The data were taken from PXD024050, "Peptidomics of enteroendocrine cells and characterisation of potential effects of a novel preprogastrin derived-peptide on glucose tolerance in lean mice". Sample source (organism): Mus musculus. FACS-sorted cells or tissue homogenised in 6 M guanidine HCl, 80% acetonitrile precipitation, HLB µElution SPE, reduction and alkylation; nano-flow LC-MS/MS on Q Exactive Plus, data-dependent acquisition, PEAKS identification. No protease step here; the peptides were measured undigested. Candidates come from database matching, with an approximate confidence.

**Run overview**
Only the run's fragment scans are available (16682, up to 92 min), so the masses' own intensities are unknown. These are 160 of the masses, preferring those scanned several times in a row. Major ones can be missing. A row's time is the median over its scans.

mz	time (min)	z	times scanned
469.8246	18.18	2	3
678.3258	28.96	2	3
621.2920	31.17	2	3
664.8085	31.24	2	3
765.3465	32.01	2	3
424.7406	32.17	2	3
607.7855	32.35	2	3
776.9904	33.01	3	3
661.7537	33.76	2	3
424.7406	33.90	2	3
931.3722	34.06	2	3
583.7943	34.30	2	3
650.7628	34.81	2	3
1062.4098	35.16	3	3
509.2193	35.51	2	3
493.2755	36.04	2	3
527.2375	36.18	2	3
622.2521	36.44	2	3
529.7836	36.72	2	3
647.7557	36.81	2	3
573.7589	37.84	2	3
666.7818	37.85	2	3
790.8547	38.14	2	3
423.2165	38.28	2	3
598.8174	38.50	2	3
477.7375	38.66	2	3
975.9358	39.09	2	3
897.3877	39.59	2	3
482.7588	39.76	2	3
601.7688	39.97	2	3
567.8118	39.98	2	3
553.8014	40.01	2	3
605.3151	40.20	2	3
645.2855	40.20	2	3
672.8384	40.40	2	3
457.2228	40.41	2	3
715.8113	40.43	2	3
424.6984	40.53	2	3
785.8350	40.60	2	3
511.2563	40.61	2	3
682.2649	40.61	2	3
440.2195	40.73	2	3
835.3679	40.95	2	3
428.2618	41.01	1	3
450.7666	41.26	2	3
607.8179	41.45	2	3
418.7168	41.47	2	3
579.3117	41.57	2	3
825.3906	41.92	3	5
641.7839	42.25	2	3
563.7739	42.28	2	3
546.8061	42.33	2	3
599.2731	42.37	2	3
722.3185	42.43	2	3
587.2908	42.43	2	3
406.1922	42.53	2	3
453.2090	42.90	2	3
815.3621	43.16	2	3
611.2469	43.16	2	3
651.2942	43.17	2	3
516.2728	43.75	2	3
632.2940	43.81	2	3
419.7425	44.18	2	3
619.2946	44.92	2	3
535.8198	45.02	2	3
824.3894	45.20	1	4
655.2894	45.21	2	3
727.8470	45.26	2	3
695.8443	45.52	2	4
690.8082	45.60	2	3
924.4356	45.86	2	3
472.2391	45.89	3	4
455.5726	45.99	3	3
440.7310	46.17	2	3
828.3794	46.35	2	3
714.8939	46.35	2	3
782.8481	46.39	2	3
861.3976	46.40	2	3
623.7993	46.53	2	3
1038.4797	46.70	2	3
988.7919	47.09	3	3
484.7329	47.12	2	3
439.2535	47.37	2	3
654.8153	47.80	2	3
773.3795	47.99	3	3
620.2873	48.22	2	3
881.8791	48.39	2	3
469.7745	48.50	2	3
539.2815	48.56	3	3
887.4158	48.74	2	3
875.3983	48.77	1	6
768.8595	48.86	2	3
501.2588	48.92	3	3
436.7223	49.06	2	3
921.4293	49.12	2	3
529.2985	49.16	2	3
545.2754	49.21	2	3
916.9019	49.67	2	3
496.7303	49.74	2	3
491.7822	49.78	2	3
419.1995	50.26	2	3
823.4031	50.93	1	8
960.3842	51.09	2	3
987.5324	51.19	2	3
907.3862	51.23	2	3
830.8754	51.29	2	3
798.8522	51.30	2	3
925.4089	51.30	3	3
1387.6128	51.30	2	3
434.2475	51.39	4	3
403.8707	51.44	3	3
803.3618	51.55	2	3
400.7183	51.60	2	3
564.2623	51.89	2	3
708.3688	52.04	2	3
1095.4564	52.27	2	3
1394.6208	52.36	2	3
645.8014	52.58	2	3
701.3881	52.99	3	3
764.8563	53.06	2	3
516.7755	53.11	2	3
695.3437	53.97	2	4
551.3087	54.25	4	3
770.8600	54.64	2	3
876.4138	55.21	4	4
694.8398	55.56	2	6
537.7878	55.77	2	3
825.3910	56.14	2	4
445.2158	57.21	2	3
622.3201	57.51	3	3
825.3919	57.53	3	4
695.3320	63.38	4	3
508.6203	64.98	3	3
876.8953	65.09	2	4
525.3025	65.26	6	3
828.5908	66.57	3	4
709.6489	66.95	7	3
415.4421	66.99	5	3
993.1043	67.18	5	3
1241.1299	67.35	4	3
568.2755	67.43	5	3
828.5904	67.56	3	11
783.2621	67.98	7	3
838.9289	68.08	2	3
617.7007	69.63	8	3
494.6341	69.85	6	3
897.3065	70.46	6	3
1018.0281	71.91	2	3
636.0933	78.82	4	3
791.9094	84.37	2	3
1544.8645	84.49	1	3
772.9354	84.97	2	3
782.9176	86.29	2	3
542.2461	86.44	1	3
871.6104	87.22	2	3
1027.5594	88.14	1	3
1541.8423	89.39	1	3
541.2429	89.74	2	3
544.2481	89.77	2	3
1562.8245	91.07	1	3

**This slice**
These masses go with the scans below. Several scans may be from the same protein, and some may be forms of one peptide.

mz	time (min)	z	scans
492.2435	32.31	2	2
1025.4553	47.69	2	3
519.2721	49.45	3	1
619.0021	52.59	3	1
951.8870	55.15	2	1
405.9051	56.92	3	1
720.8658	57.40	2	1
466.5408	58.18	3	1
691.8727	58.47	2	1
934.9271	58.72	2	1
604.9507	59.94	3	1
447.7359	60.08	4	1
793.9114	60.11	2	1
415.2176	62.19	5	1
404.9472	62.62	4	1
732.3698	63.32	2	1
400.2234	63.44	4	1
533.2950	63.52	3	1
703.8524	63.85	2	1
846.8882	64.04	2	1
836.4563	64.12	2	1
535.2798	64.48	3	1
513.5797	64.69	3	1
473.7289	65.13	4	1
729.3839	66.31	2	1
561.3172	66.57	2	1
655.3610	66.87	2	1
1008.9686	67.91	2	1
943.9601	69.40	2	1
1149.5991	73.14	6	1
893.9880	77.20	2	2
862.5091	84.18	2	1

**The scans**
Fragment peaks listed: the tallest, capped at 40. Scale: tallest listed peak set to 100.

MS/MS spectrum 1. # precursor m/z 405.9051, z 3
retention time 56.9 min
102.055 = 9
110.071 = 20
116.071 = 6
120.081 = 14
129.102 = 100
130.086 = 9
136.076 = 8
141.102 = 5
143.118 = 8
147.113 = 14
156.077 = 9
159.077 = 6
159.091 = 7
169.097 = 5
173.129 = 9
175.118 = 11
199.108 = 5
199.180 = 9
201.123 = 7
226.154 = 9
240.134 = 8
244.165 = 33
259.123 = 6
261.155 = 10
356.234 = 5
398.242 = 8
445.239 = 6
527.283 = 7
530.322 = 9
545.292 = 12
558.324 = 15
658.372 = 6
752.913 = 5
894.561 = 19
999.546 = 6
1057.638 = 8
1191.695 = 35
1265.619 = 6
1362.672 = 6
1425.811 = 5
Proposed peptide: ASKSAILEATPK (prob. 0.99)
Source protein: Ribosome-binding protein 1 (Rrbp1, Q99PL5)
Explained peaks:
m/z 102.055: imm(E)
m/z 129.102: y1-H2O+
m/z 130.086: y1-NH3+
m/z 147.113: y1+
m/z 159.077: b2+
m/z 226.154: y2-H2O+
m/z 244.165: y2+
m/z 398.242: y4-H2O+
m/z 445.239: b5+
m/z 527.283: y5-H2O+
m/z 545.292: y5+
m/z 558.324: b6+
m/z 658.372: y6+

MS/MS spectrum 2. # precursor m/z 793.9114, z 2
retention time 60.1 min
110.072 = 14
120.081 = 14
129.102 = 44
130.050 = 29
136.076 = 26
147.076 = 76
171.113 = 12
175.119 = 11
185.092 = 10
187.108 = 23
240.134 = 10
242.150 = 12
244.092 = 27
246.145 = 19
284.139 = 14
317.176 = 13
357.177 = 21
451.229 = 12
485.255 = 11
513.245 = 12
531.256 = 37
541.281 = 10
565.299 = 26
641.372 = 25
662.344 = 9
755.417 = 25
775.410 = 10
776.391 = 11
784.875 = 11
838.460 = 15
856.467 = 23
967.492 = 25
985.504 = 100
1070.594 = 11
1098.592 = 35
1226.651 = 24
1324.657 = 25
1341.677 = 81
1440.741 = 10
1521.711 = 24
Proposed peptide: RNLGSINTELQDVQ (prob. 0.99)
Source protein: Vesicle-trafficking protein SEC22b (Sec22b, O08547)
Explained peaks:
m/z 130.050: y1-NH3+
m/z 147.076: y1+
m/z 171.113: int LG
m/z 242.150: int LQ
m/z 244.092: int QD
m/z 246.145: y2+
m/z 357.177: int LQD
m/z 541.281: b10-NH3++
m/z 641.372: b6+
m/z 755.417: b7+
m/z 838.460: b8-H2O+
m/z 856.467: b8+
m/z 967.492: b9-H2O+
m/z 985.504: b9+
m/z 1070.594: a10+
m/z 1098.592: b10+
m/z 1226.651: b11+
m/z 1324.657: b12-NH3+
m/z 1341.677: b12+
m/z 1440.741: b13+

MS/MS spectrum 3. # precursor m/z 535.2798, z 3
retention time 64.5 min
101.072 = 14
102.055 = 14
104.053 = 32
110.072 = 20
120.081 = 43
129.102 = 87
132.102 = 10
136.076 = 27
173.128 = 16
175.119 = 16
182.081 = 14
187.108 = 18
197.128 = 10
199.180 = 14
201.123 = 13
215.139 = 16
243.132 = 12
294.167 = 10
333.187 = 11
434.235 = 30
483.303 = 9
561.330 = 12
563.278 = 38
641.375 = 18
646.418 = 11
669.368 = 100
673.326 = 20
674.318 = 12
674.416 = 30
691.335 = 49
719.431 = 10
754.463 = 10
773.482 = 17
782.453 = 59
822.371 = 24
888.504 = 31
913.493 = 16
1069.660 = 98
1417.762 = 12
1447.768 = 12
Proposed peptide: NRLVGEIMQETGTR (prob. 0.99)
Source protein: Vigilin (Hdlbp, Q8VDJ3)
Explained peaks:
m/z 101.072: imm(Q)
m/z 102.055: imm(E)
m/z 104.053: imm(M)
m/z 175.119: y1+
m/z 215.139: int EI-CO
m/z 243.132: int EI
m/z 333.187: y3+
m/z 434.235: y4+
m/z 483.303: b4+
m/z 563.278: y5+
m/z 641.375: a6+
m/z 669.368: b6+
m/z 673.326: y6-H2O+
m/z 691.335: y6+
m/z 782.453: b7+
m/z 822.371: y7+
m/z 913.493: b8+

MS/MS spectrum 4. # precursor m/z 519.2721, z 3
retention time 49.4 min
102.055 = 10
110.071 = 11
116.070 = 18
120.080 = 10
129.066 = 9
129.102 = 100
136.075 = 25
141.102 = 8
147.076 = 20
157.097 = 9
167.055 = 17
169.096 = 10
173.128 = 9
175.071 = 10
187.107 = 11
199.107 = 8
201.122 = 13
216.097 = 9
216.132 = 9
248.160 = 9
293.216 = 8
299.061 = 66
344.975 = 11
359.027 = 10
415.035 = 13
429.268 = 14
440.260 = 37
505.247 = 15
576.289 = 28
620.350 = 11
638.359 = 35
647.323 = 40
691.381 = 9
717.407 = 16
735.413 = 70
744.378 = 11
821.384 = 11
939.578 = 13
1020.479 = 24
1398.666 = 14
Proposed peptide: SSPAAGHAAAPPTPAPR (prob. 0.90)
Source protein: Programmed cell death 6-interacting protein (Pdcd6ip, Q9WU78)
Explained peaks:
m/z 110.071: imm(H)
m/z 147.076: a2+
m/z 175.071: b2+
m/z 440.260: y4+
m/z 505.247: int PAAGHA
m/z 620.350: y6-H2O+
m/z 638.359: y6+
m/z 717.407: y7-H2O+
m/z 735.413: y7+
m/z 821.384: b10+

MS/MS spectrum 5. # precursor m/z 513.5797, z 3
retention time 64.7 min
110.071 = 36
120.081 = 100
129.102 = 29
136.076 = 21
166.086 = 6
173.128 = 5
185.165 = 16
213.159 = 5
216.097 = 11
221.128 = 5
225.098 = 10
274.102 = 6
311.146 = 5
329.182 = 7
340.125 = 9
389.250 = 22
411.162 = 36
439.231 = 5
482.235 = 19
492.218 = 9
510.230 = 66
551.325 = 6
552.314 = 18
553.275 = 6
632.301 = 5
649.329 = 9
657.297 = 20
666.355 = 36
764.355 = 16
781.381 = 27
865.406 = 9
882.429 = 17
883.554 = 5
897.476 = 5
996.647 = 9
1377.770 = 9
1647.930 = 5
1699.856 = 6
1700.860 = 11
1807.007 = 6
Proposed peptide: HSDAVFTDNYTRL (prob. 0.99)
Source protein: VIP peptides (Vip, P32648)
Explained peaks:
m/z 110.071: imm(H)
m/z 120.081: imm(F)
m/z 136.076: imm(Y)
m/z 225.098: b2+
m/z 274.102: int SDA
m/z 340.125: b3+
m/z 389.250: y3+
m/z 411.162: b4+
m/z 482.235: a5+
m/z 492.218: b5-H2O+
m/z 510.230: b5+
m/z 552.314: y4+
m/z 649.329: y5-NH3+
m/z 657.297: b6+
m/z 666.355: y5+
m/z 764.355: y6-NH3+
m/z 781.381: y6+
m/z 865.406: y7-NH3+
m/z 882.429: y7+

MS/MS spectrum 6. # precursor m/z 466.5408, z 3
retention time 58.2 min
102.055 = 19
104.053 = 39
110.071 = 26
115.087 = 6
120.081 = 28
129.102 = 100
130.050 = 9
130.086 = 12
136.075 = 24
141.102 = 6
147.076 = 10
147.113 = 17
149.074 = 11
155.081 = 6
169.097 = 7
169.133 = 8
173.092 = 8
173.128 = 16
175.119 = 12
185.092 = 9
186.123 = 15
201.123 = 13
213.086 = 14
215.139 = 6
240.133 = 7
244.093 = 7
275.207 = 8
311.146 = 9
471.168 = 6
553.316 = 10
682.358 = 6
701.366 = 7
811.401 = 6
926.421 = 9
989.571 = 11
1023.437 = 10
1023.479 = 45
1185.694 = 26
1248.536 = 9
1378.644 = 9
Proposed peptide: MQDPDEEFMKK (prob. 0.99)
Source protein: PDZ and LIM domain protein 7 (Pdlim7, Q3TJD7)
Explained peaks:
m/z 102.055: imm(E)
m/z 104.053: imm(M)
m/z 120.081: imm(F)
m/z 129.102: y1-H2O+
m/z 130.086: y1-NH3+
m/z 147.113: y1+
m/z 275.207: y2+
m/z 471.168: int PDEE
m/z 553.316: y4+
m/z 682.358: y5+
m/z 811.401: y6+
m/z 926.421: y7+
m/z 1023.479: y8+

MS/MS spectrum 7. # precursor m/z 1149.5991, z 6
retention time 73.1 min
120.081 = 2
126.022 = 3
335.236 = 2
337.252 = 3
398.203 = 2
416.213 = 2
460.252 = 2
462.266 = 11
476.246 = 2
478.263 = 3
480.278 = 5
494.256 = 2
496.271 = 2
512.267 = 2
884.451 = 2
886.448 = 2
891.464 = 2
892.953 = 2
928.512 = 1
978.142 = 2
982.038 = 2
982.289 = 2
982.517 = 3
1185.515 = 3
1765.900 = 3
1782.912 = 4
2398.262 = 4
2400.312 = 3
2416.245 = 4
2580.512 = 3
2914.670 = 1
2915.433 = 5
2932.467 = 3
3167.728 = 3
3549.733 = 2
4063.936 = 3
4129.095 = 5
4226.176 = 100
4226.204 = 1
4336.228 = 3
Proposed peptide: no peptide assigned

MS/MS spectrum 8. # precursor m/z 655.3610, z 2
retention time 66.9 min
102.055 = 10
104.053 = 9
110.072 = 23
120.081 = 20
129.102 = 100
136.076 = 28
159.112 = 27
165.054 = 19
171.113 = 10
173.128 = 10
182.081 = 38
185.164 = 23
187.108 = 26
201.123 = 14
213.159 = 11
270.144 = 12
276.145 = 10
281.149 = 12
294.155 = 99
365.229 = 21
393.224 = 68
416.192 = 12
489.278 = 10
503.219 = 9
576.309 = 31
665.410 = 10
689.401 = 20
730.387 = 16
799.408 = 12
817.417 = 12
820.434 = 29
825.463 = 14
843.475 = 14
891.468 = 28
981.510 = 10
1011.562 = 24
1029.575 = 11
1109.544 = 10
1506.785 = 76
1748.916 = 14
Proposed peptide: VLKPFGNSVSVY (prob. 0.90)
Source protein: Delta(14)-sterol reductase LBR (Lbr, Q3U9G9)
Explained peaks:
m/z 120.081: imm(F)
m/z 136.076: imm(Y)
m/z 182.081: y1+
m/z 185.164: a2+
m/z 213.159: b2+
m/z 281.149: y2+
m/z 416.192: int PFGN
m/z 825.463: b8-H2O+
m/z 843.475: b8+
m/z 1011.562: b10-H2O+
m/z 1029.575: b10+
Further peaks fit a co-eluting peptide: LSSMAMISGLSGR, charge 2, m/z 655.33; its peaks: b2+ 201.123, y5+ 489.278, y6+ 576.309, y8+ 820.434, y9+ 891.468, y11+ 1109.544

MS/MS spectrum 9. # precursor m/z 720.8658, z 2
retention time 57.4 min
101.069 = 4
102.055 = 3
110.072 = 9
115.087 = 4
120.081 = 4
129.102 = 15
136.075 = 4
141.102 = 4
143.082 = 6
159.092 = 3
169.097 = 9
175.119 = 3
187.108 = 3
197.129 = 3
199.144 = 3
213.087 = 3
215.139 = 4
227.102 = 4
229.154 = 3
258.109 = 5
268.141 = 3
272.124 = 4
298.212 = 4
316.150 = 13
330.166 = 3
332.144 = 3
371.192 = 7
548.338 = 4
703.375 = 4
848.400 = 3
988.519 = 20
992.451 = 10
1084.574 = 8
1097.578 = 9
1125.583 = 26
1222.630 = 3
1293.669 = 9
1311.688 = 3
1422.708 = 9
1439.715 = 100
Proposed peptide: (pyro)-QRQPPLLGDHPAE (prob. 0.99)
Source protein: Heterogeneous nuclear ribonucleoprotein L (Hnrnpl, Q8R081)
Explained peaks:
m/z 101.069: imm(Q)
m/z 102.055: imm(E)
m/z 110.072: imm(H)
m/z 268.141: b2+
m/z 316.150: y3+
m/z 988.519: b9+
m/z 1097.578: a10+
m/z 1125.583: b10+
m/z 1222.630: b11+
m/z 1293.669: b12+
m/z 1311.688: y12-H2O+

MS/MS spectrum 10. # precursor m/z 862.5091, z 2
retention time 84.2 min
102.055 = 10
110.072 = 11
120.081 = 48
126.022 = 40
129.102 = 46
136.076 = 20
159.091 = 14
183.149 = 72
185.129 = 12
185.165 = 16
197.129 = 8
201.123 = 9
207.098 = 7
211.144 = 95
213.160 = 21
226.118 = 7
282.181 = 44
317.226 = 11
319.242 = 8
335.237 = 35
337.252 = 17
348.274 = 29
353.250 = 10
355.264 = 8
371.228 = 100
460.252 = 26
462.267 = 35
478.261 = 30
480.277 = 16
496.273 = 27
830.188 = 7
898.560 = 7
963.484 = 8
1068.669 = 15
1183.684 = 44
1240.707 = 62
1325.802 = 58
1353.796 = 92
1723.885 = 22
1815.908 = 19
Proposed peptide: VLLTMIARVADGLPLAA (prob. 0.90)
Source protein: Vesicle-trafficking protein SEC22b (Sec22b, O08547)
Explained peaks:
m/z 185.165: a2+
m/z 213.160: b2+
m/z 282.181: int PLA
m/z 371.228: y4+
m/z 898.560: b8+
m/z 1068.669: b10+
m/z 1183.684: b11+
m/z 1240.707: b12+
m/z 1325.802: a13+
m/z 1353.796: b13+

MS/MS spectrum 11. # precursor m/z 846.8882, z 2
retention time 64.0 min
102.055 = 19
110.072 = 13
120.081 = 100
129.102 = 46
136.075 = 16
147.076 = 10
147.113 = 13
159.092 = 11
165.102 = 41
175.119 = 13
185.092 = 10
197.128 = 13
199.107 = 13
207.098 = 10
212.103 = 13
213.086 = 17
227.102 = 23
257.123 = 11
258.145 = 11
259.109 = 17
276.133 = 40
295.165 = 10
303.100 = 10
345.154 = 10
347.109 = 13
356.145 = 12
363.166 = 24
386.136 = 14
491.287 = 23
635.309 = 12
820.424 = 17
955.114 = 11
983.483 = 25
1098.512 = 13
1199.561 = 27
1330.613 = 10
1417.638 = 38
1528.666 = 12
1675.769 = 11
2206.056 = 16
Proposed peptide: FQSMTDYGKDLMEK (prob. 0.99)
Source protein: Apolipoprotein A-II (Apoa2, P09813)
Explained peaks:
m/z 102.055: imm(E)
m/z 120.081: imm(F)
m/z 129.102: y1-H2O+
m/z 136.075: imm(Y)
m/z 147.113: y1+
m/z 258.145: y2-H2O+
m/z 259.109: b2-NH3+
m/z 276.133: b2+
m/z 345.154: b3-H2O+
m/z 363.166: b3+
m/z 635.309: y5+
m/z 820.424: y7+
m/z 983.483: y8+
m/z 1098.512: y9+
m/z 1199.561: y10+
m/z 1330.613: y11+
m/z 1528.666: b13-H2O+

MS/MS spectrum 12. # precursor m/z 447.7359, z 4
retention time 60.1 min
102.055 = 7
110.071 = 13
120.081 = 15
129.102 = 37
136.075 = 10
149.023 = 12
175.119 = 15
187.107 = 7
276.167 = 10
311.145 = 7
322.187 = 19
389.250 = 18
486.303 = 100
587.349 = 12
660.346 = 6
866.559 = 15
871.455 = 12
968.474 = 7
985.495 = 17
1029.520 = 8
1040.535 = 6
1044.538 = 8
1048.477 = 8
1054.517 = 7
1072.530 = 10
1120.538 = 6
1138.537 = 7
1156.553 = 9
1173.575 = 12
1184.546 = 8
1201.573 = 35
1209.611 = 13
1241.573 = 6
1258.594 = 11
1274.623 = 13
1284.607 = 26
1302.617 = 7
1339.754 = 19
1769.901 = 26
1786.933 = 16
Proposed peptide: RMSPRKDNSETPLTR (prob. 0.99)
Source protein: Ladinin-1 (Lad1, P57016)
Explained peaks:
m/z 102.055: imm(E)
m/z 175.119: y1+
m/z 276.167: y2+
m/z 389.250: y3+
m/z 486.303: y4+
m/z 587.349: y5+
m/z 871.455: b7+
m/z 968.474: b8-NH3+
m/z 985.495: b8+
m/z 1044.538: a9+
m/z 1054.517: b9-H2O+
m/z 1072.530: b9+
m/z 1173.575: a10+
m/z 1184.546: b10-NH3+
m/z 1201.573: b10+
m/z 1274.623: a11+
m/z 1284.607: b11-H2O+
m/z 1302.617: b11+

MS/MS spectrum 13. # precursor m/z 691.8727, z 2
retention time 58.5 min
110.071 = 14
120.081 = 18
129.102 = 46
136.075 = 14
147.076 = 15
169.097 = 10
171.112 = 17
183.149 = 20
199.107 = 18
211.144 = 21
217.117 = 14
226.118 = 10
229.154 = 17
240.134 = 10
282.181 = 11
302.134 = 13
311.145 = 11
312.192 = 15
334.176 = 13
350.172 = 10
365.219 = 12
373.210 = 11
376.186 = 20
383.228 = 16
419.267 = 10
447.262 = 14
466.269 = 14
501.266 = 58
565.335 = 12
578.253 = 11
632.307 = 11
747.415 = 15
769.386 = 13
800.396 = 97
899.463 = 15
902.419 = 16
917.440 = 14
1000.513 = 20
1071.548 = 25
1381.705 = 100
Proposed peptide: TPIATVPAMPQEK (prob. 0.99)
Source protein: Ribosome-binding protein 1 (Rrbp1, Q99PL5)
Explained peaks:
m/z 129.102: y1-H2O+
m/z 169.097: int PA
m/z 171.112: a2+
m/z 183.149: int PI-CO
m/z 199.107: b2+
m/z 211.144: int PI
m/z 226.118: int PQ
m/z 282.181: int PIA
m/z 312.192: b3+
m/z 365.219: b4-H2O+
m/z 383.228: b4+
m/z 466.269: b5-H2O+
m/z 501.266: y4+
m/z 565.335: b6-H2O+
m/z 632.307: y5+
m/z 800.396: y7+
m/z 899.463: y8+
m/z 1000.513: y9+
m/z 1071.548: y10+

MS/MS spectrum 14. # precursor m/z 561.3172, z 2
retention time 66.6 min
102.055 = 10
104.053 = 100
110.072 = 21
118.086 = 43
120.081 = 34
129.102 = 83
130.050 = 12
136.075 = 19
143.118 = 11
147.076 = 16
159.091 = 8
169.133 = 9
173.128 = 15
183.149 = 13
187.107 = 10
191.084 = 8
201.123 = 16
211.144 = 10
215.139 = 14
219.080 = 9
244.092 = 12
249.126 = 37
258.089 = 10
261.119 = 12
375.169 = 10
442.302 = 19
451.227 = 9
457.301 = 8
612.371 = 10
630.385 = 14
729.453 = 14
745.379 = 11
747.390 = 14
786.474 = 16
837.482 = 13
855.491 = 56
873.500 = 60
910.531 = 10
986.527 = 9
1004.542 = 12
Proposed peptide: KTLVSTVGSMV (prob. 0.99)
Source protein: Ribosome-binding protein 1 (Rrbp1, Q99PL5)
Explained peaks:
m/z 104.053: imm(M)
m/z 118.086: y1+
m/z 173.128: int TV-CO
m/z 187.107: int VS
m/z 191.084: int SM-CO
m/z 201.123: int TV
m/z 215.139: int TL
m/z 219.080: int SM
m/z 249.126: y2+
m/z 375.169: y4-H2O+
m/z 442.302: b4+
m/z 612.371: b6-H2O+
m/z 630.385: b6+
m/z 729.453: b7+
m/z 786.474: b8+
m/z 855.491: b9-H2O+
m/z 873.500: b9+
m/z 986.527: b10-H2O+
m/z 1004.542: b10+

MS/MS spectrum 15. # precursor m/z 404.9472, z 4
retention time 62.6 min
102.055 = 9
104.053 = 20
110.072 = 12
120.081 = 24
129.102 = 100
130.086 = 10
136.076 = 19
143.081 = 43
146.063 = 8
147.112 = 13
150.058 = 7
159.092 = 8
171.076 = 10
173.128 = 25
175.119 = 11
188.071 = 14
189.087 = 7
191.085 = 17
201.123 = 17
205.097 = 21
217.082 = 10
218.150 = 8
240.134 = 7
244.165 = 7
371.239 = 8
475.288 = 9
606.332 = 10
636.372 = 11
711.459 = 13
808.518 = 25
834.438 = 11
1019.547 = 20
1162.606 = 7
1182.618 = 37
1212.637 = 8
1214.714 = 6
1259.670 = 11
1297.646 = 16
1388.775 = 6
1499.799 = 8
Proposed peptide: SMTDYGKDLMEKAK (prob. 0.95)
Source protein: Apolipoprotein A-II (Apoa2, P09813)
Explained peaks:
m/z 102.055: imm(E)
m/z 104.053: imm(M)
m/z 129.102: y1-H2O+
m/z 130.086: y1-NH3+
m/z 136.076: imm(Y)
m/z 147.112: y1+
m/z 191.085: a2+
m/z 201.123: y2-NH3+
m/z 218.150: y2+
m/z 475.288: y4+
m/z 606.332: y5+
m/z 834.438: y7+
m/z 1019.547: y9+
m/z 1182.618: y10+
m/z 1297.646: y11+

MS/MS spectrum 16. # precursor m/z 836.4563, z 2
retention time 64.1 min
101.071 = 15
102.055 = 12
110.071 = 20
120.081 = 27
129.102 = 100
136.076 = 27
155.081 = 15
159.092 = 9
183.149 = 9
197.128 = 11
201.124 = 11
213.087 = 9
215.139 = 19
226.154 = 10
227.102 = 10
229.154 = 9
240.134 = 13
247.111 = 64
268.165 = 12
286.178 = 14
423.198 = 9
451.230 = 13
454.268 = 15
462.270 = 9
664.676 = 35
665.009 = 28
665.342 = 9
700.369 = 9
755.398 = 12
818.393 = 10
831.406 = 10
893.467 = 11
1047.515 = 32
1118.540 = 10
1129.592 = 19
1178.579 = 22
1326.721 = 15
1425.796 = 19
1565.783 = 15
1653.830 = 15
Proposed peptide: ASKSAILEATPKEVPM (prob. 0.60)
Source protein: Ribosome-binding protein 1 (Rrbp1, Q99PL5), if the peptide is right
Explained peaks:
m/z 102.055: imm(E)
m/z 247.111: y2+
m/z 700.369: y6+
m/z 1326.721: b13+
m/z 1425.796: b14+

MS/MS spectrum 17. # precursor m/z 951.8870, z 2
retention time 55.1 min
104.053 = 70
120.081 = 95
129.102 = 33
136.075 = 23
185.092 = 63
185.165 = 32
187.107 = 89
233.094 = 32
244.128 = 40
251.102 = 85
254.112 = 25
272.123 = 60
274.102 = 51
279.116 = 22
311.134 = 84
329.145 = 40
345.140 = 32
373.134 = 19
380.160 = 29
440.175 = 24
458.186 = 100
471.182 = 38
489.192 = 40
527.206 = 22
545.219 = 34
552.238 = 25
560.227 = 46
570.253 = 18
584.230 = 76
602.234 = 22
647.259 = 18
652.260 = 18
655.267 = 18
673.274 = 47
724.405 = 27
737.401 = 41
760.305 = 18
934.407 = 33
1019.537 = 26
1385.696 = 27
Proposed peptide: (ac)-AASGESGASGGGGSTEEAFMT (prob. 0.90)
Source protein: DnaJ homolog subfamily C member 8 (Dnajc8, Q6NZB0)
Explained peaks:
m/z 104.053: imm(M)
m/z 120.081: imm(F)
m/z 185.092: b2+
m/z 233.094: y2-H2O+
m/z 244.128: a3+
m/z 251.102: y2+
m/z 254.112: b3-H2O+
m/z 272.123: b3+
m/z 274.102: int SGE
m/z 279.116: int FM
m/z 311.134: b4-H2O+
m/z 329.145: b4+
m/z 345.140: int ASGE
m/z 380.160: y3-H2O+
m/z 440.175: b5-H2O+
m/z 458.186: b5+
m/z 527.206: b6-H2O+
m/z 545.219: b6+
m/z 584.230: b7-H2O+
m/z 602.234: b7+
m/z 655.267: b8-H2O+
m/z 673.274: b8+
m/z 760.305: b9+

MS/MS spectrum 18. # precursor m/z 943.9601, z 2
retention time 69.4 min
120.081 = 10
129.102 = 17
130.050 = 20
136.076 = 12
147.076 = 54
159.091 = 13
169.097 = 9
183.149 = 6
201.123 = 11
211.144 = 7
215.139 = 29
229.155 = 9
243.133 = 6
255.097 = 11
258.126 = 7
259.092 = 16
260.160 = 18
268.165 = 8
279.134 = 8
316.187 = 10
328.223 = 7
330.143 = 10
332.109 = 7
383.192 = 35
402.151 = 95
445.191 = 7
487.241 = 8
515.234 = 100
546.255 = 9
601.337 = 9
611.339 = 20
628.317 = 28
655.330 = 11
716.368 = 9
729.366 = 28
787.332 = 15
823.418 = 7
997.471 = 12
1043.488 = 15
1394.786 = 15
Proposed peptide: AWGQESGAPILTDDVSLQ (prob. 0.90)
Source protein: Protein transport protein Sec23A (Sec23a, Q01405)
Explained peaks:
m/z 130.050: y1-NH3+
m/z 147.076: y1+
m/z 159.091: imm(W)
m/z 243.133: y2-NH3+
m/z 258.126: b2+
m/z 260.160: y2+
m/z 787.332: b8+
m/z 997.471: b10+

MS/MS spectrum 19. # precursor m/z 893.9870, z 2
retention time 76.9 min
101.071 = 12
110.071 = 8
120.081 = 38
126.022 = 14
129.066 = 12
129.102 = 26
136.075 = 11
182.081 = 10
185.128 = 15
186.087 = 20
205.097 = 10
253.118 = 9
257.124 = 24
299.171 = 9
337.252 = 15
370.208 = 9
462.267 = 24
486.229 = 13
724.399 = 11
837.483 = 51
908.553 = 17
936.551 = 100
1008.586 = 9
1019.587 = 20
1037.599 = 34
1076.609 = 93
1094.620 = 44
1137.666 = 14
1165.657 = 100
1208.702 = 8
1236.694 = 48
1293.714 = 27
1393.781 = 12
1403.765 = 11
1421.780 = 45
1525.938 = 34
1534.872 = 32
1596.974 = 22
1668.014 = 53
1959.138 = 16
Proposed peptide: (ac)-SEPIRVLVTGAAGQIAY (prob. 0.99)
Source protein: Malate dehydrogenase, cytoplasmic (Mdh1, P14152)
Explained peaks:
m/z 101.071: imm(Q)
m/z 129.066: int GA
m/z 136.075: imm(Y)
m/z 182.081: y1+
m/z 185.128: int IA
m/z 186.087: int GQ
m/z 253.118: y2+
m/z 257.124: int AGQ
m/z 299.171: int GQI
m/z 370.208: int AGQI
m/z 724.399: b6+
m/z 837.483: b7+
m/z 908.553: a8+
m/z 936.551: b8+
m/z 1019.587: b9-H2O+
m/z 1037.599: b9+
m/z 1076.609: b10-H2O+
m/z 1094.620: b10+
m/z 1137.666: a11+
m/z 1165.657: b11+
m/z 1208.702: a12+
m/z 1236.694: b12+
m/z 1293.714: b13+
m/z 1393.781: a14+
m/z 1403.765: b14-H2O+
m/z 1421.780: b14+

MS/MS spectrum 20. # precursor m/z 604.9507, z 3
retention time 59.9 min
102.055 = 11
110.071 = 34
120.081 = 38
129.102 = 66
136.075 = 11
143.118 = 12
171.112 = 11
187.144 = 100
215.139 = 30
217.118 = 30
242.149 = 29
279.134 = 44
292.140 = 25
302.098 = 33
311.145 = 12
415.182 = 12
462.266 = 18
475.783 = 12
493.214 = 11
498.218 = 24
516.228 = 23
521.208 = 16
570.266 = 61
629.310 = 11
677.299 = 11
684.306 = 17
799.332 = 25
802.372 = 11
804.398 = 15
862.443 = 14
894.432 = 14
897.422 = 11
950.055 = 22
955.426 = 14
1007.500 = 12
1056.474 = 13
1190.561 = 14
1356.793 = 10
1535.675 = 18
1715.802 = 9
Proposed peptide: TLDDAIQTGVDNPGHPY (prob. 0.99)
Source protein: Creatine kinase B-type (Ckb, Q04447)
Explained peaks:
m/z 110.071: imm(H)
m/z 136.075: imm(Y)
m/z 187.144: a2+
m/z 215.139: b2+
m/z 242.149: int IQ
m/z 279.134: y2+
m/z 292.140: int PGH
m/z 302.098: int DDA
m/z 415.182: int LDDA
m/z 498.218: b5-H2O+
m/z 516.228: b5+
m/z 570.266: y5+
m/z 629.310: b6+
m/z 684.306: y6+
m/z 799.332: y7+
m/z 897.422: b9-H2O+
m/z 955.426: y9+
m/z 1056.474: y10+

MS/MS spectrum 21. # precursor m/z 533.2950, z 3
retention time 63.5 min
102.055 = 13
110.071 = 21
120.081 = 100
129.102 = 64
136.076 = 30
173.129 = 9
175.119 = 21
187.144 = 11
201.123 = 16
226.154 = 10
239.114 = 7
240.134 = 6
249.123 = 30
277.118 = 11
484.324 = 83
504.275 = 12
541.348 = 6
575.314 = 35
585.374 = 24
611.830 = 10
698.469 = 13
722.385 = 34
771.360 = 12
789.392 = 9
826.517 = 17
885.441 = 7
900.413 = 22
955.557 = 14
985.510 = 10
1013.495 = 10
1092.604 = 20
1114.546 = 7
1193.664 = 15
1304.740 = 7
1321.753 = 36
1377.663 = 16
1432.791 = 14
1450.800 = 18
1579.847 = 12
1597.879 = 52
Proposed peptide: FEKTHEQLTPLVR (prob. 0.99)
Source protein: Apolipoprotein A-II (Apoa2, P09813)
Explained peaks:
m/z 102.055: imm(E)
m/z 110.071: imm(H)
m/z 120.081: imm(F)
m/z 175.119: y1+
m/z 239.114: int TH
m/z 249.123: a2+
m/z 277.118: b2+
m/z 484.324: y4+
m/z 585.374: y5+
m/z 698.469: y6+
m/z 826.517: y7+
m/z 900.413: b7+
m/z 955.557: y8+
m/z 985.510: a8+
m/z 1013.495: b8+
m/z 1092.604: y9+
m/z 1114.546: b9+
m/z 1193.664: y10+
m/z 1304.740: y11-NH3+
m/z 1321.753: y11+
m/z 1432.791: y12-H2O+
m/z 1450.800: y12+

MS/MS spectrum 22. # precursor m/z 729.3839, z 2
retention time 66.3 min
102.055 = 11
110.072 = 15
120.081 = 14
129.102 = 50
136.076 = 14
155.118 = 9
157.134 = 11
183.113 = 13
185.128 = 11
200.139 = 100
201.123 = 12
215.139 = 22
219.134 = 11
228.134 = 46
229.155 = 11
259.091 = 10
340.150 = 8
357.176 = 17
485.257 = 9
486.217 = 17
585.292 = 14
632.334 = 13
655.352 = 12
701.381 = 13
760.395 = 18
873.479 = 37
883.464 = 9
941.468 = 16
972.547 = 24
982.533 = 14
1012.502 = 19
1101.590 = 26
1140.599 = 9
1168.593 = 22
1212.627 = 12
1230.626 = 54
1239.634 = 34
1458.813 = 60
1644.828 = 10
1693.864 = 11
Proposed peptide: NIEEVLQRGEALS (prob. 0.99)
Source protein: Vesicle-trafficking protein SEC22b (Sec22b, O08547)
Explained peaks:
m/z 102.055: imm(E)
m/z 157.134: int AL-CO
m/z 185.128: int AL
m/z 200.139: a2+
m/z 201.123: y2-H2O+
m/z 219.134: y2+
m/z 228.134: b2+
m/z 259.091: int EE
m/z 340.150: b3-NH3+
m/z 357.176: b3+
m/z 486.217: b4+
m/z 585.292: b5+
m/z 632.334: y6+
m/z 760.395: y7+
m/z 873.479: y8+
m/z 972.547: y9+
m/z 982.533: b8+
m/z 1101.590: y10+
m/z 1140.599: a10+
m/z 1168.593: b10+
m/z 1212.627: y11-H2O+
m/z 1230.626: y11+
m/z 1239.634: b11+

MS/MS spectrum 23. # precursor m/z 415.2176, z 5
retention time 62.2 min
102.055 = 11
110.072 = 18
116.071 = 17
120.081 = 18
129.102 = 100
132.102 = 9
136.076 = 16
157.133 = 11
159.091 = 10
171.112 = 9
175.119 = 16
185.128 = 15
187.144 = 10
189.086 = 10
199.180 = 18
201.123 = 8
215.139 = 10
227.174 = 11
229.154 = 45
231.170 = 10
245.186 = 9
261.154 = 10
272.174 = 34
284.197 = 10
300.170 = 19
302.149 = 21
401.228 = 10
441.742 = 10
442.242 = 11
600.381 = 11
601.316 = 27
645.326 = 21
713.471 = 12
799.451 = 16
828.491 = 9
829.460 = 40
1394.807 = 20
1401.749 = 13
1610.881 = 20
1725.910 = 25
Proposed peptide: ASSTDSESKTHLDISKLPR (prob. 0.90)
Source protein: Protein phosphatase 1 regulatory subunit 14D (Ppp1r14d, Q7TT52)
Explained peaks:
m/z 102.055: imm(E)
m/z 110.072: imm(H)
m/z 175.119: y1+
m/z 272.174: y2+
m/z 600.381: y5+
m/z 713.471: y6+
m/z 828.491: y7+
m/z 1394.807: y12+
m/z 1610.881: y14+
m/z 1725.910: y15+

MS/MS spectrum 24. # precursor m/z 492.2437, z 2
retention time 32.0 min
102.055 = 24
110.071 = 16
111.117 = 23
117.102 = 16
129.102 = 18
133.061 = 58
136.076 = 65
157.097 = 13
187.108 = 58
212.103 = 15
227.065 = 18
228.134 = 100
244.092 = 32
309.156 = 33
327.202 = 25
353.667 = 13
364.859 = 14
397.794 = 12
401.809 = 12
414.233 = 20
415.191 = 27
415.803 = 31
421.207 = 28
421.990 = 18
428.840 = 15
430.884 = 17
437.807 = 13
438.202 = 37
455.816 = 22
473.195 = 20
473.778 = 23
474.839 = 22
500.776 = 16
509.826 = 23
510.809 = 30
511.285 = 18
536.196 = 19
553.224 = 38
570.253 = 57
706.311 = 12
Proposed peptide: no confident match

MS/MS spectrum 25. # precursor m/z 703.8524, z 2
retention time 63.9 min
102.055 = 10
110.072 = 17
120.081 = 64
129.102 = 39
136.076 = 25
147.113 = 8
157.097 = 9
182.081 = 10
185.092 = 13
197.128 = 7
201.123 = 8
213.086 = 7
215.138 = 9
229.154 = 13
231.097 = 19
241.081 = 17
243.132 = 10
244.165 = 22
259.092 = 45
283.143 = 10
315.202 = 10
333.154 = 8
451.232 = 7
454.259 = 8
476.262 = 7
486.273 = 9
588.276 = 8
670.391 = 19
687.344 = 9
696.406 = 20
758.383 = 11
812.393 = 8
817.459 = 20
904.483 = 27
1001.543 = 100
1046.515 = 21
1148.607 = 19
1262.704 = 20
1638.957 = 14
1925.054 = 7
Proposed peptide: EEFPSFGAQVAPK (prob. 0.99)
Source protein: Vigilin (Hdlbp, Q8VDJ3)
Explained peaks:
m/z 102.055: a1+
m/z 120.081: imm(F)
m/z 129.102: y1-H2O+
m/z 147.113: y1+
m/z 157.097: int PS-CO
m/z 185.092: int PS
m/z 231.097: a2+
m/z 241.081: b2-H2O+
m/z 244.165: y2+
m/z 259.092: b2+
m/z 315.202: y3+
m/z 588.276: int PSFGAQ
m/z 670.391: y7+
m/z 817.459: y8+
m/z 904.483: y9+
m/z 1001.543: y10+
m/z 1148.607: y11+

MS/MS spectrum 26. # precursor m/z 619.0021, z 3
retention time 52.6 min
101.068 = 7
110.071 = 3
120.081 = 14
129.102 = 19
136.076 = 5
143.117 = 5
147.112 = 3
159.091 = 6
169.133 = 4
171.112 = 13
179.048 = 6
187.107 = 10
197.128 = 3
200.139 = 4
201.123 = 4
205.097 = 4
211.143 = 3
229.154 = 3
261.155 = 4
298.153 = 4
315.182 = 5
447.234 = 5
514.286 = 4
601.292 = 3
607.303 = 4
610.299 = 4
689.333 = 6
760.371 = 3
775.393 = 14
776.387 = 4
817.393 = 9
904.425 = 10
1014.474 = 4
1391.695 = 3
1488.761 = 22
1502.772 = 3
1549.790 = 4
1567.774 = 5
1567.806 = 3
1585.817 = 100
Proposed peptide: VAVPPVGSKASSPATSSQGK (prob. 0.90)
Source protein: Ribosome-binding protein 1 (Rrbp1, Q99PL5)
Explained peaks:
m/z 129.102: y1-H2O+
m/z 143.117: a2+
m/z 147.112: y1+
m/z 169.133: int VP-CO
m/z 171.112: b2+
m/z 187.107: y2-NH3+
m/z 197.128: int VP
m/z 200.139: int KA
m/z 607.303: y6+
m/z 775.393: y8+
m/z 1488.761: y16+
m/z 1567.806: y17-H2O+
m/z 1585.817: y17+

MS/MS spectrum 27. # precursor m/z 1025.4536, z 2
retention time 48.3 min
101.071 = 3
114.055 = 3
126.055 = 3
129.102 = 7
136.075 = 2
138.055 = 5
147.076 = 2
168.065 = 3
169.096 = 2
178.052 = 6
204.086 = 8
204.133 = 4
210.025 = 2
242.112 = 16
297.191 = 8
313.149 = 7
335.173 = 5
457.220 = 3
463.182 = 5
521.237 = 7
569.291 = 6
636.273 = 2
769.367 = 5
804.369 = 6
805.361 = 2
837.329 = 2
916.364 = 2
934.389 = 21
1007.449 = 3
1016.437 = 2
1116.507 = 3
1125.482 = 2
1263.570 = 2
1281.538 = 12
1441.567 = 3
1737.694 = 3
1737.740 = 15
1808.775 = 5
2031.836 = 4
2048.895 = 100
Proposed peptide: (ac)-AQAPAKC(cam)PSYPGSGDGEMGK (prob. 0.99)
Source protein: GDP-mannose 4,6 dehydratase (Gmds, Q8K0C9)
Explained peaks:
m/z 101.071: imm(Q)
m/z 114.055: b1+
m/z 129.102: y1-H2O+
m/z 136.075: imm(Y)
m/z 204.133: y2+
m/z 242.112: b2+
m/z 297.191: int PAK
m/z 313.149: b3+
m/z 335.173: y3+
m/z 457.220: int PAKC(cam)
m/z 521.237: y5+
m/z 769.367: b7+
m/z 837.329: y9+
m/z 934.389: y10+
m/z 1016.437: precursor-H2O++
m/z 1116.507: b10+
m/z 1281.538: y13+
m/z 1441.567: y14+
m/z 1737.740: y17+
m/z 1808.775: y18+

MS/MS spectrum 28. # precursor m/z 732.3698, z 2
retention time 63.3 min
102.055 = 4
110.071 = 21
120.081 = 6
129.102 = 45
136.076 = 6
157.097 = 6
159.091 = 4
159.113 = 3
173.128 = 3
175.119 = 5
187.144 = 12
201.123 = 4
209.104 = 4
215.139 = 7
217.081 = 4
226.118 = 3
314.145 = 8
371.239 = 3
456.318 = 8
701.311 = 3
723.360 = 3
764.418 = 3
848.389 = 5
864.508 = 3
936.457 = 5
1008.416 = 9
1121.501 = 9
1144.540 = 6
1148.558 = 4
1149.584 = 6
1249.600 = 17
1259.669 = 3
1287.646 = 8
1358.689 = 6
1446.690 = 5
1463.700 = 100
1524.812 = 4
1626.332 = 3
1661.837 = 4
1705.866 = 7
Proposed peptide: TLKLC(cam)FSTAQHAS (prob. 0.99)
Source protein: Heterogeneous nuclear ribonucleoprotein L (Hnrnpl, Q8R081)
Explained peaks:
m/z 110.071: imm(H)
m/z 120.081: imm(F)
m/z 187.144: a2+
m/z 215.139: b2+
m/z 314.145: y3+
m/z 456.318: b4+
m/z 701.311: y7+
m/z 723.360: precursor-H2O++
m/z 848.389: y8+
m/z 1008.416: y9+
m/z 1121.501: y10+
m/z 1249.600: y11+
m/z 1287.646: b11+
m/z 1358.689: b12+

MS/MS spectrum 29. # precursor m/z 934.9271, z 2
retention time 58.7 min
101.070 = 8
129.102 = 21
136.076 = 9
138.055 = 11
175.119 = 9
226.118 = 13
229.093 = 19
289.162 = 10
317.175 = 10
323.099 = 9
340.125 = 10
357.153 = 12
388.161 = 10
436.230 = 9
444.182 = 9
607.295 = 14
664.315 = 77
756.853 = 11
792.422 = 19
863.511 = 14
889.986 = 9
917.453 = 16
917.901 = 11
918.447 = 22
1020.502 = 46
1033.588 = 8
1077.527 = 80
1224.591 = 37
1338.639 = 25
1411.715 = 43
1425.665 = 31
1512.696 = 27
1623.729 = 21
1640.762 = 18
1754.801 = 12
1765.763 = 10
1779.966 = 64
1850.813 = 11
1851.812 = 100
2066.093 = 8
Proposed peptide: NNQSSNFGPMKGGNFGGR (prob. 0.99)
Source protein: Heterogeneous nuclear ribonucleoprotein A1 (Hnrnpa1, P49312)
Explained peaks:
m/z 101.070: imm(Q)
m/z 175.119: y1+
m/z 229.093: b2+
m/z 289.162: y3+
m/z 340.125: b3-NH3+
m/z 357.153: b3+
m/z 436.230: y4+
m/z 444.182: b4+
m/z 607.295: y6+
m/z 664.315: y7+
m/z 756.853: y15++
m/z 1020.502: y10+
m/z 1077.527: y11+
m/z 1224.591: y12+
m/z 1338.639: y13+
m/z 1425.665: y14+
m/z 1512.696: y15+
m/z 1623.729: y16-NH3+
m/z 1640.762: y16+
m/z 1754.801: y17+

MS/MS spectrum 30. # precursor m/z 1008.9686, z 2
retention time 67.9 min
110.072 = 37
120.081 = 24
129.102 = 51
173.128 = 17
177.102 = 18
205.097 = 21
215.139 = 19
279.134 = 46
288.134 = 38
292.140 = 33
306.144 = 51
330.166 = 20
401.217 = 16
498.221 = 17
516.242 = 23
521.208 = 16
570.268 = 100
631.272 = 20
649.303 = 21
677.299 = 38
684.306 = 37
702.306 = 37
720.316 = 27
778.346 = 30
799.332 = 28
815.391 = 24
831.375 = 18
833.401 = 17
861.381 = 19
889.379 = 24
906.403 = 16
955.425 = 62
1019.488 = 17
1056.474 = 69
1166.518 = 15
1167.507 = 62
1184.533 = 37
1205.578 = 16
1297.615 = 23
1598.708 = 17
Relative to scan 20, this peptide measures about 204.09 Da heavier. Recurring here: scan 20's y2+, y5+, y6+, y7+, y9+ and y10+. Moved by the same mass: scan 20's b5+ to 720.316 (b7+ here), b6+ to 833.401 (b8+ here).
Proposed peptide: GFTLDDAIQTGVDNPGHPY (prob. 0.99)
Source protein: Creatine kinase B-type (Ckb, Q04447)
Explained peaks:
m/z 110.072: imm(H)
m/z 120.081: imm(F)
m/z 177.102: a2+
m/z 205.097: b2+
m/z 215.139: int TL
m/z 279.134: y2+
m/z 288.134: b3-H2O+
m/z 292.140: int PGH
m/z 306.144: b3+
m/z 330.166: int TLD
m/z 401.217: b4-H2O+
m/z 516.242: b5-H2O+
m/z 570.268: y5+
m/z 631.272: b6-H2O+
m/z 684.306: y6+
m/z 702.306: b7-H2O+
m/z 720.316: b7+
m/z 799.332: y7+
m/z 815.391: b8-H2O+
m/z 833.401: b8+
m/z 955.425: y9+
m/z 1056.474: y10+
m/z 1166.518: y11-H2O+
m/z 1167.507: y11-NH3+
m/z 1184.533: y11+
m/z 1297.615: y12+
m/z 1598.708: y15+

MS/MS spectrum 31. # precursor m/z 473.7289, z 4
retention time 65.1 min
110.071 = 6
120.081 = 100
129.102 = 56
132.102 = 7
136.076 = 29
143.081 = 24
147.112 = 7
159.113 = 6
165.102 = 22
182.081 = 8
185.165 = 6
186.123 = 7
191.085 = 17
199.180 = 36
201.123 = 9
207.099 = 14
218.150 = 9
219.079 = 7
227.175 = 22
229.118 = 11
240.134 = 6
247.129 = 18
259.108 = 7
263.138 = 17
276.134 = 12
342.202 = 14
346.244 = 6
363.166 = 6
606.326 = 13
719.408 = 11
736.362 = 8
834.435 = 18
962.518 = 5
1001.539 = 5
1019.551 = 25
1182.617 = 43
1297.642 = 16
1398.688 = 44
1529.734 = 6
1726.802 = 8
Relative to scan 11, the neutral mass is about 199.12 Da heavier. Recurring here: scan 11's b2+, b3+ and y1+. Shifted by that mass: scan 11's y5+ to 834.435 (y7+ here), y7+ to 1019.551 (y9+ here), y8+ to 1182.617 (y10+ here), y9+ to 1297.642 (y11+ here), y10+ to 1398.688 (y12+ here).
Proposed peptide: FQSMTDYGKDLMEKAK (prob. 0.99)
Source protein: Apolipoprotein A-II (Apoa2, P09813)
Explained peaks:
m/z 120.081: imm(F)
m/z 129.102: y1-H2O+
m/z 136.076: imm(Y)
m/z 147.112: y1+
m/z 186.123: int GK
m/z 191.085: int SM-CO
m/z 201.123: y2-NH3+
m/z 218.150: y2+
m/z 219.079: int SM
m/z 229.118: int DL
m/z 259.108: b2-NH3+
m/z 276.134: b2+
m/z 346.244: y3+
m/z 363.166: b3+
m/z 606.326: y5+
m/z 719.408: y6+
m/z 834.435: y7+
m/z 1001.539: y9-H2O+
m/z 1019.551: y9+
m/z 1182.617: y10+
m/z 1297.642: y11+
m/z 1398.688: y12+
m/z 1529.734: y13+
m/z 1726.802: y15-H2O+

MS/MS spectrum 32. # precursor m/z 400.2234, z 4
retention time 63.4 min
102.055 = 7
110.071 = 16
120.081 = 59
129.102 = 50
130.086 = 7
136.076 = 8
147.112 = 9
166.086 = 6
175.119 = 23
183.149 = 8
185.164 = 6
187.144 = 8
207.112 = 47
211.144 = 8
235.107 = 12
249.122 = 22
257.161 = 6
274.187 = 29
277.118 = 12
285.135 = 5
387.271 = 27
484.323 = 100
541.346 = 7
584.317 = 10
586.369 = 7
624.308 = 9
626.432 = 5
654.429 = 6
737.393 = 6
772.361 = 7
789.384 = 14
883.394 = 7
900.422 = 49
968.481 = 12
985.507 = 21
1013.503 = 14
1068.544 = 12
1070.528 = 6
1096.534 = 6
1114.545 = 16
Same neutral mass as scan 21, at another charge and at about the same time. Shared peaks include that scan's b2+, b7+, b8+, b9+, y1+ and y4+.
Proposed peptide: FEKTHEQLTPLVR (prob. 0.99)
Source protein: Apolipoprotein A-II (Apoa2, P09813)
Explained peaks:
m/z 102.055: imm(E)
m/z 110.071: imm(H)
m/z 120.081: imm(F)
m/z 175.119: y1+
m/z 183.149: int PL-CO
m/z 211.144: int PL
m/z 249.122: a2+
m/z 257.161: y2-NH3+
m/z 274.187: y2+
m/z 277.118: b2+
m/z 387.271: y3+
m/z 484.323: y4+
m/z 772.361: b6+
m/z 883.394: b7-NH3+
m/z 900.422: b7+
m/z 985.507: a8+
m/z 1013.503: b8+
m/z 1096.534: b9-H2O+
m/z 1114.545: b9+

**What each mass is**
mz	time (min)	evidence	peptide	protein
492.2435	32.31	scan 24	unassigned	-
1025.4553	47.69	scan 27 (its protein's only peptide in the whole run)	(ac)-AQAPAKC(cam)PSYPGSGDGEMGK	Gmds (rests on one peptide)
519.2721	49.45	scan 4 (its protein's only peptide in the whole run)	SSPAAGHAAAPPTPAPR	Pdcd6ip (rests on one peptide)
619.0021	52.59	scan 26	VAVPPVGSKASSPATSSQGK	Rrbp1
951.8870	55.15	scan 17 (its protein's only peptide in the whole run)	(ac)-AASGESGASGGGGSTEEAFMT	Dnajc8 (rests on one peptide)
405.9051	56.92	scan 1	ASKSAILEATPK	Rrbp1
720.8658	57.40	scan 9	(pyro)-QRQPPLLGDHPAE	Hnrnpl
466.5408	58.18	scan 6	MQDPDEEFMKK	Pdlim7
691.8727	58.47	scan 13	TPIATVPAMPQEK	Rrbp1
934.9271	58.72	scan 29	NNQSSNFGPMKGGNFGGR	Hnrnpa1
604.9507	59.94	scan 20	TLDDAIQTGVDNPGHPY	Ckb
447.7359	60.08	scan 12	RMSPRKDNSETPLTR	Lad1
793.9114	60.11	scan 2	RNLGSINTELQDVQ	Sec22b
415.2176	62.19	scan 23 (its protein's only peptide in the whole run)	ASSTDSESKTHLDISKLPR	Ppp1r14d (rests on one peptide)
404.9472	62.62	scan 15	SMTDYGKDLMEKAK	Apoa2
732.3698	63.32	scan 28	TLKLC(cam)FSTAQHAS	Hnrnpl
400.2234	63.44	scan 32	FEKTHEQLTPLVR	Apoa2
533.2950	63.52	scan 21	FEKTHEQLTPLVR	Apoa2
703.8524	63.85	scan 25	EEFPSFGAQVAPK	Hdlbp
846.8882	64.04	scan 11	FQSMTDYGKDLMEK	Apoa2
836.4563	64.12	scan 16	ASKSAILEATPKEVPM (uncertain)	Rrbp1, if the peptide is right
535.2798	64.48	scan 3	NRLVGEIMQETGTR	Hdlbp
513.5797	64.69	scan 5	HSDAVFTDNYTRL	Vip
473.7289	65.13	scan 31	FQSMTDYGKDLMEKAK	Apoa2
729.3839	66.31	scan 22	NIEEVLQRGEALS	Sec22b
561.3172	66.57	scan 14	KTLVSTVGSMV	Rrbp1
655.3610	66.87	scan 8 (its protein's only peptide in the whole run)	VLKPFGNSVSVY	Lbr (rests on one peptide)
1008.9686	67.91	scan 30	GFTLDDAIQTGVDNPGHPY	Ckb
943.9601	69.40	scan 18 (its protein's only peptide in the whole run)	AWGQESGAPILTDDVSLQ	Sec23a (rests on one peptide)
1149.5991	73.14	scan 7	unassigned	-
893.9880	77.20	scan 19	(ac)-SEPIRVLVTGAAGQIAY	Mdh1
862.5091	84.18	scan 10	VLLTMIARVADGLPLAA	Sec22b

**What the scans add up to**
- Scans 1, 13, 14 and 26: 4 peptides of Ribosome-binding protein 1 (Rrbp1, Q99PL5). These scans cover residues 119-131, 164-175, 180-199 and 854-864 of its 1605 residues. Scan 16 may belong here too.
- Scans 2, 10 and 22: 3 peptides of Vesicle-trafficking protein SEC22b (Sec22b, O08547). These scans cover residues 2-18, 133-146 and 152-164 of its 215 residues.
- Scans 3 and 25: 2 peptides of Vigilin (Hdlbp, Q8VDJ3). These scans cover residues 242-255 and 1248-1260 of its 1268 residues.
- Scans 9 and 28: 2 peptides of Heterogeneous nuclear ribonucleoprotein L (Hnrnpl, Q8R081). These scans cover residues 301-313 and 574-586 of its 586 residues.
- Scans 11, 15, 21, 31 and 32: 4 peptides of Apolipoprotein A-II (Apoa2, P09813). These scans cover residues 38-53 and 65-77 of its 102 residues.
- Scans 20 and 30: 2 peptides of Creatine kinase B-type (Ckb, Q04447). These scans cover residues 50-68 of its 381 residues.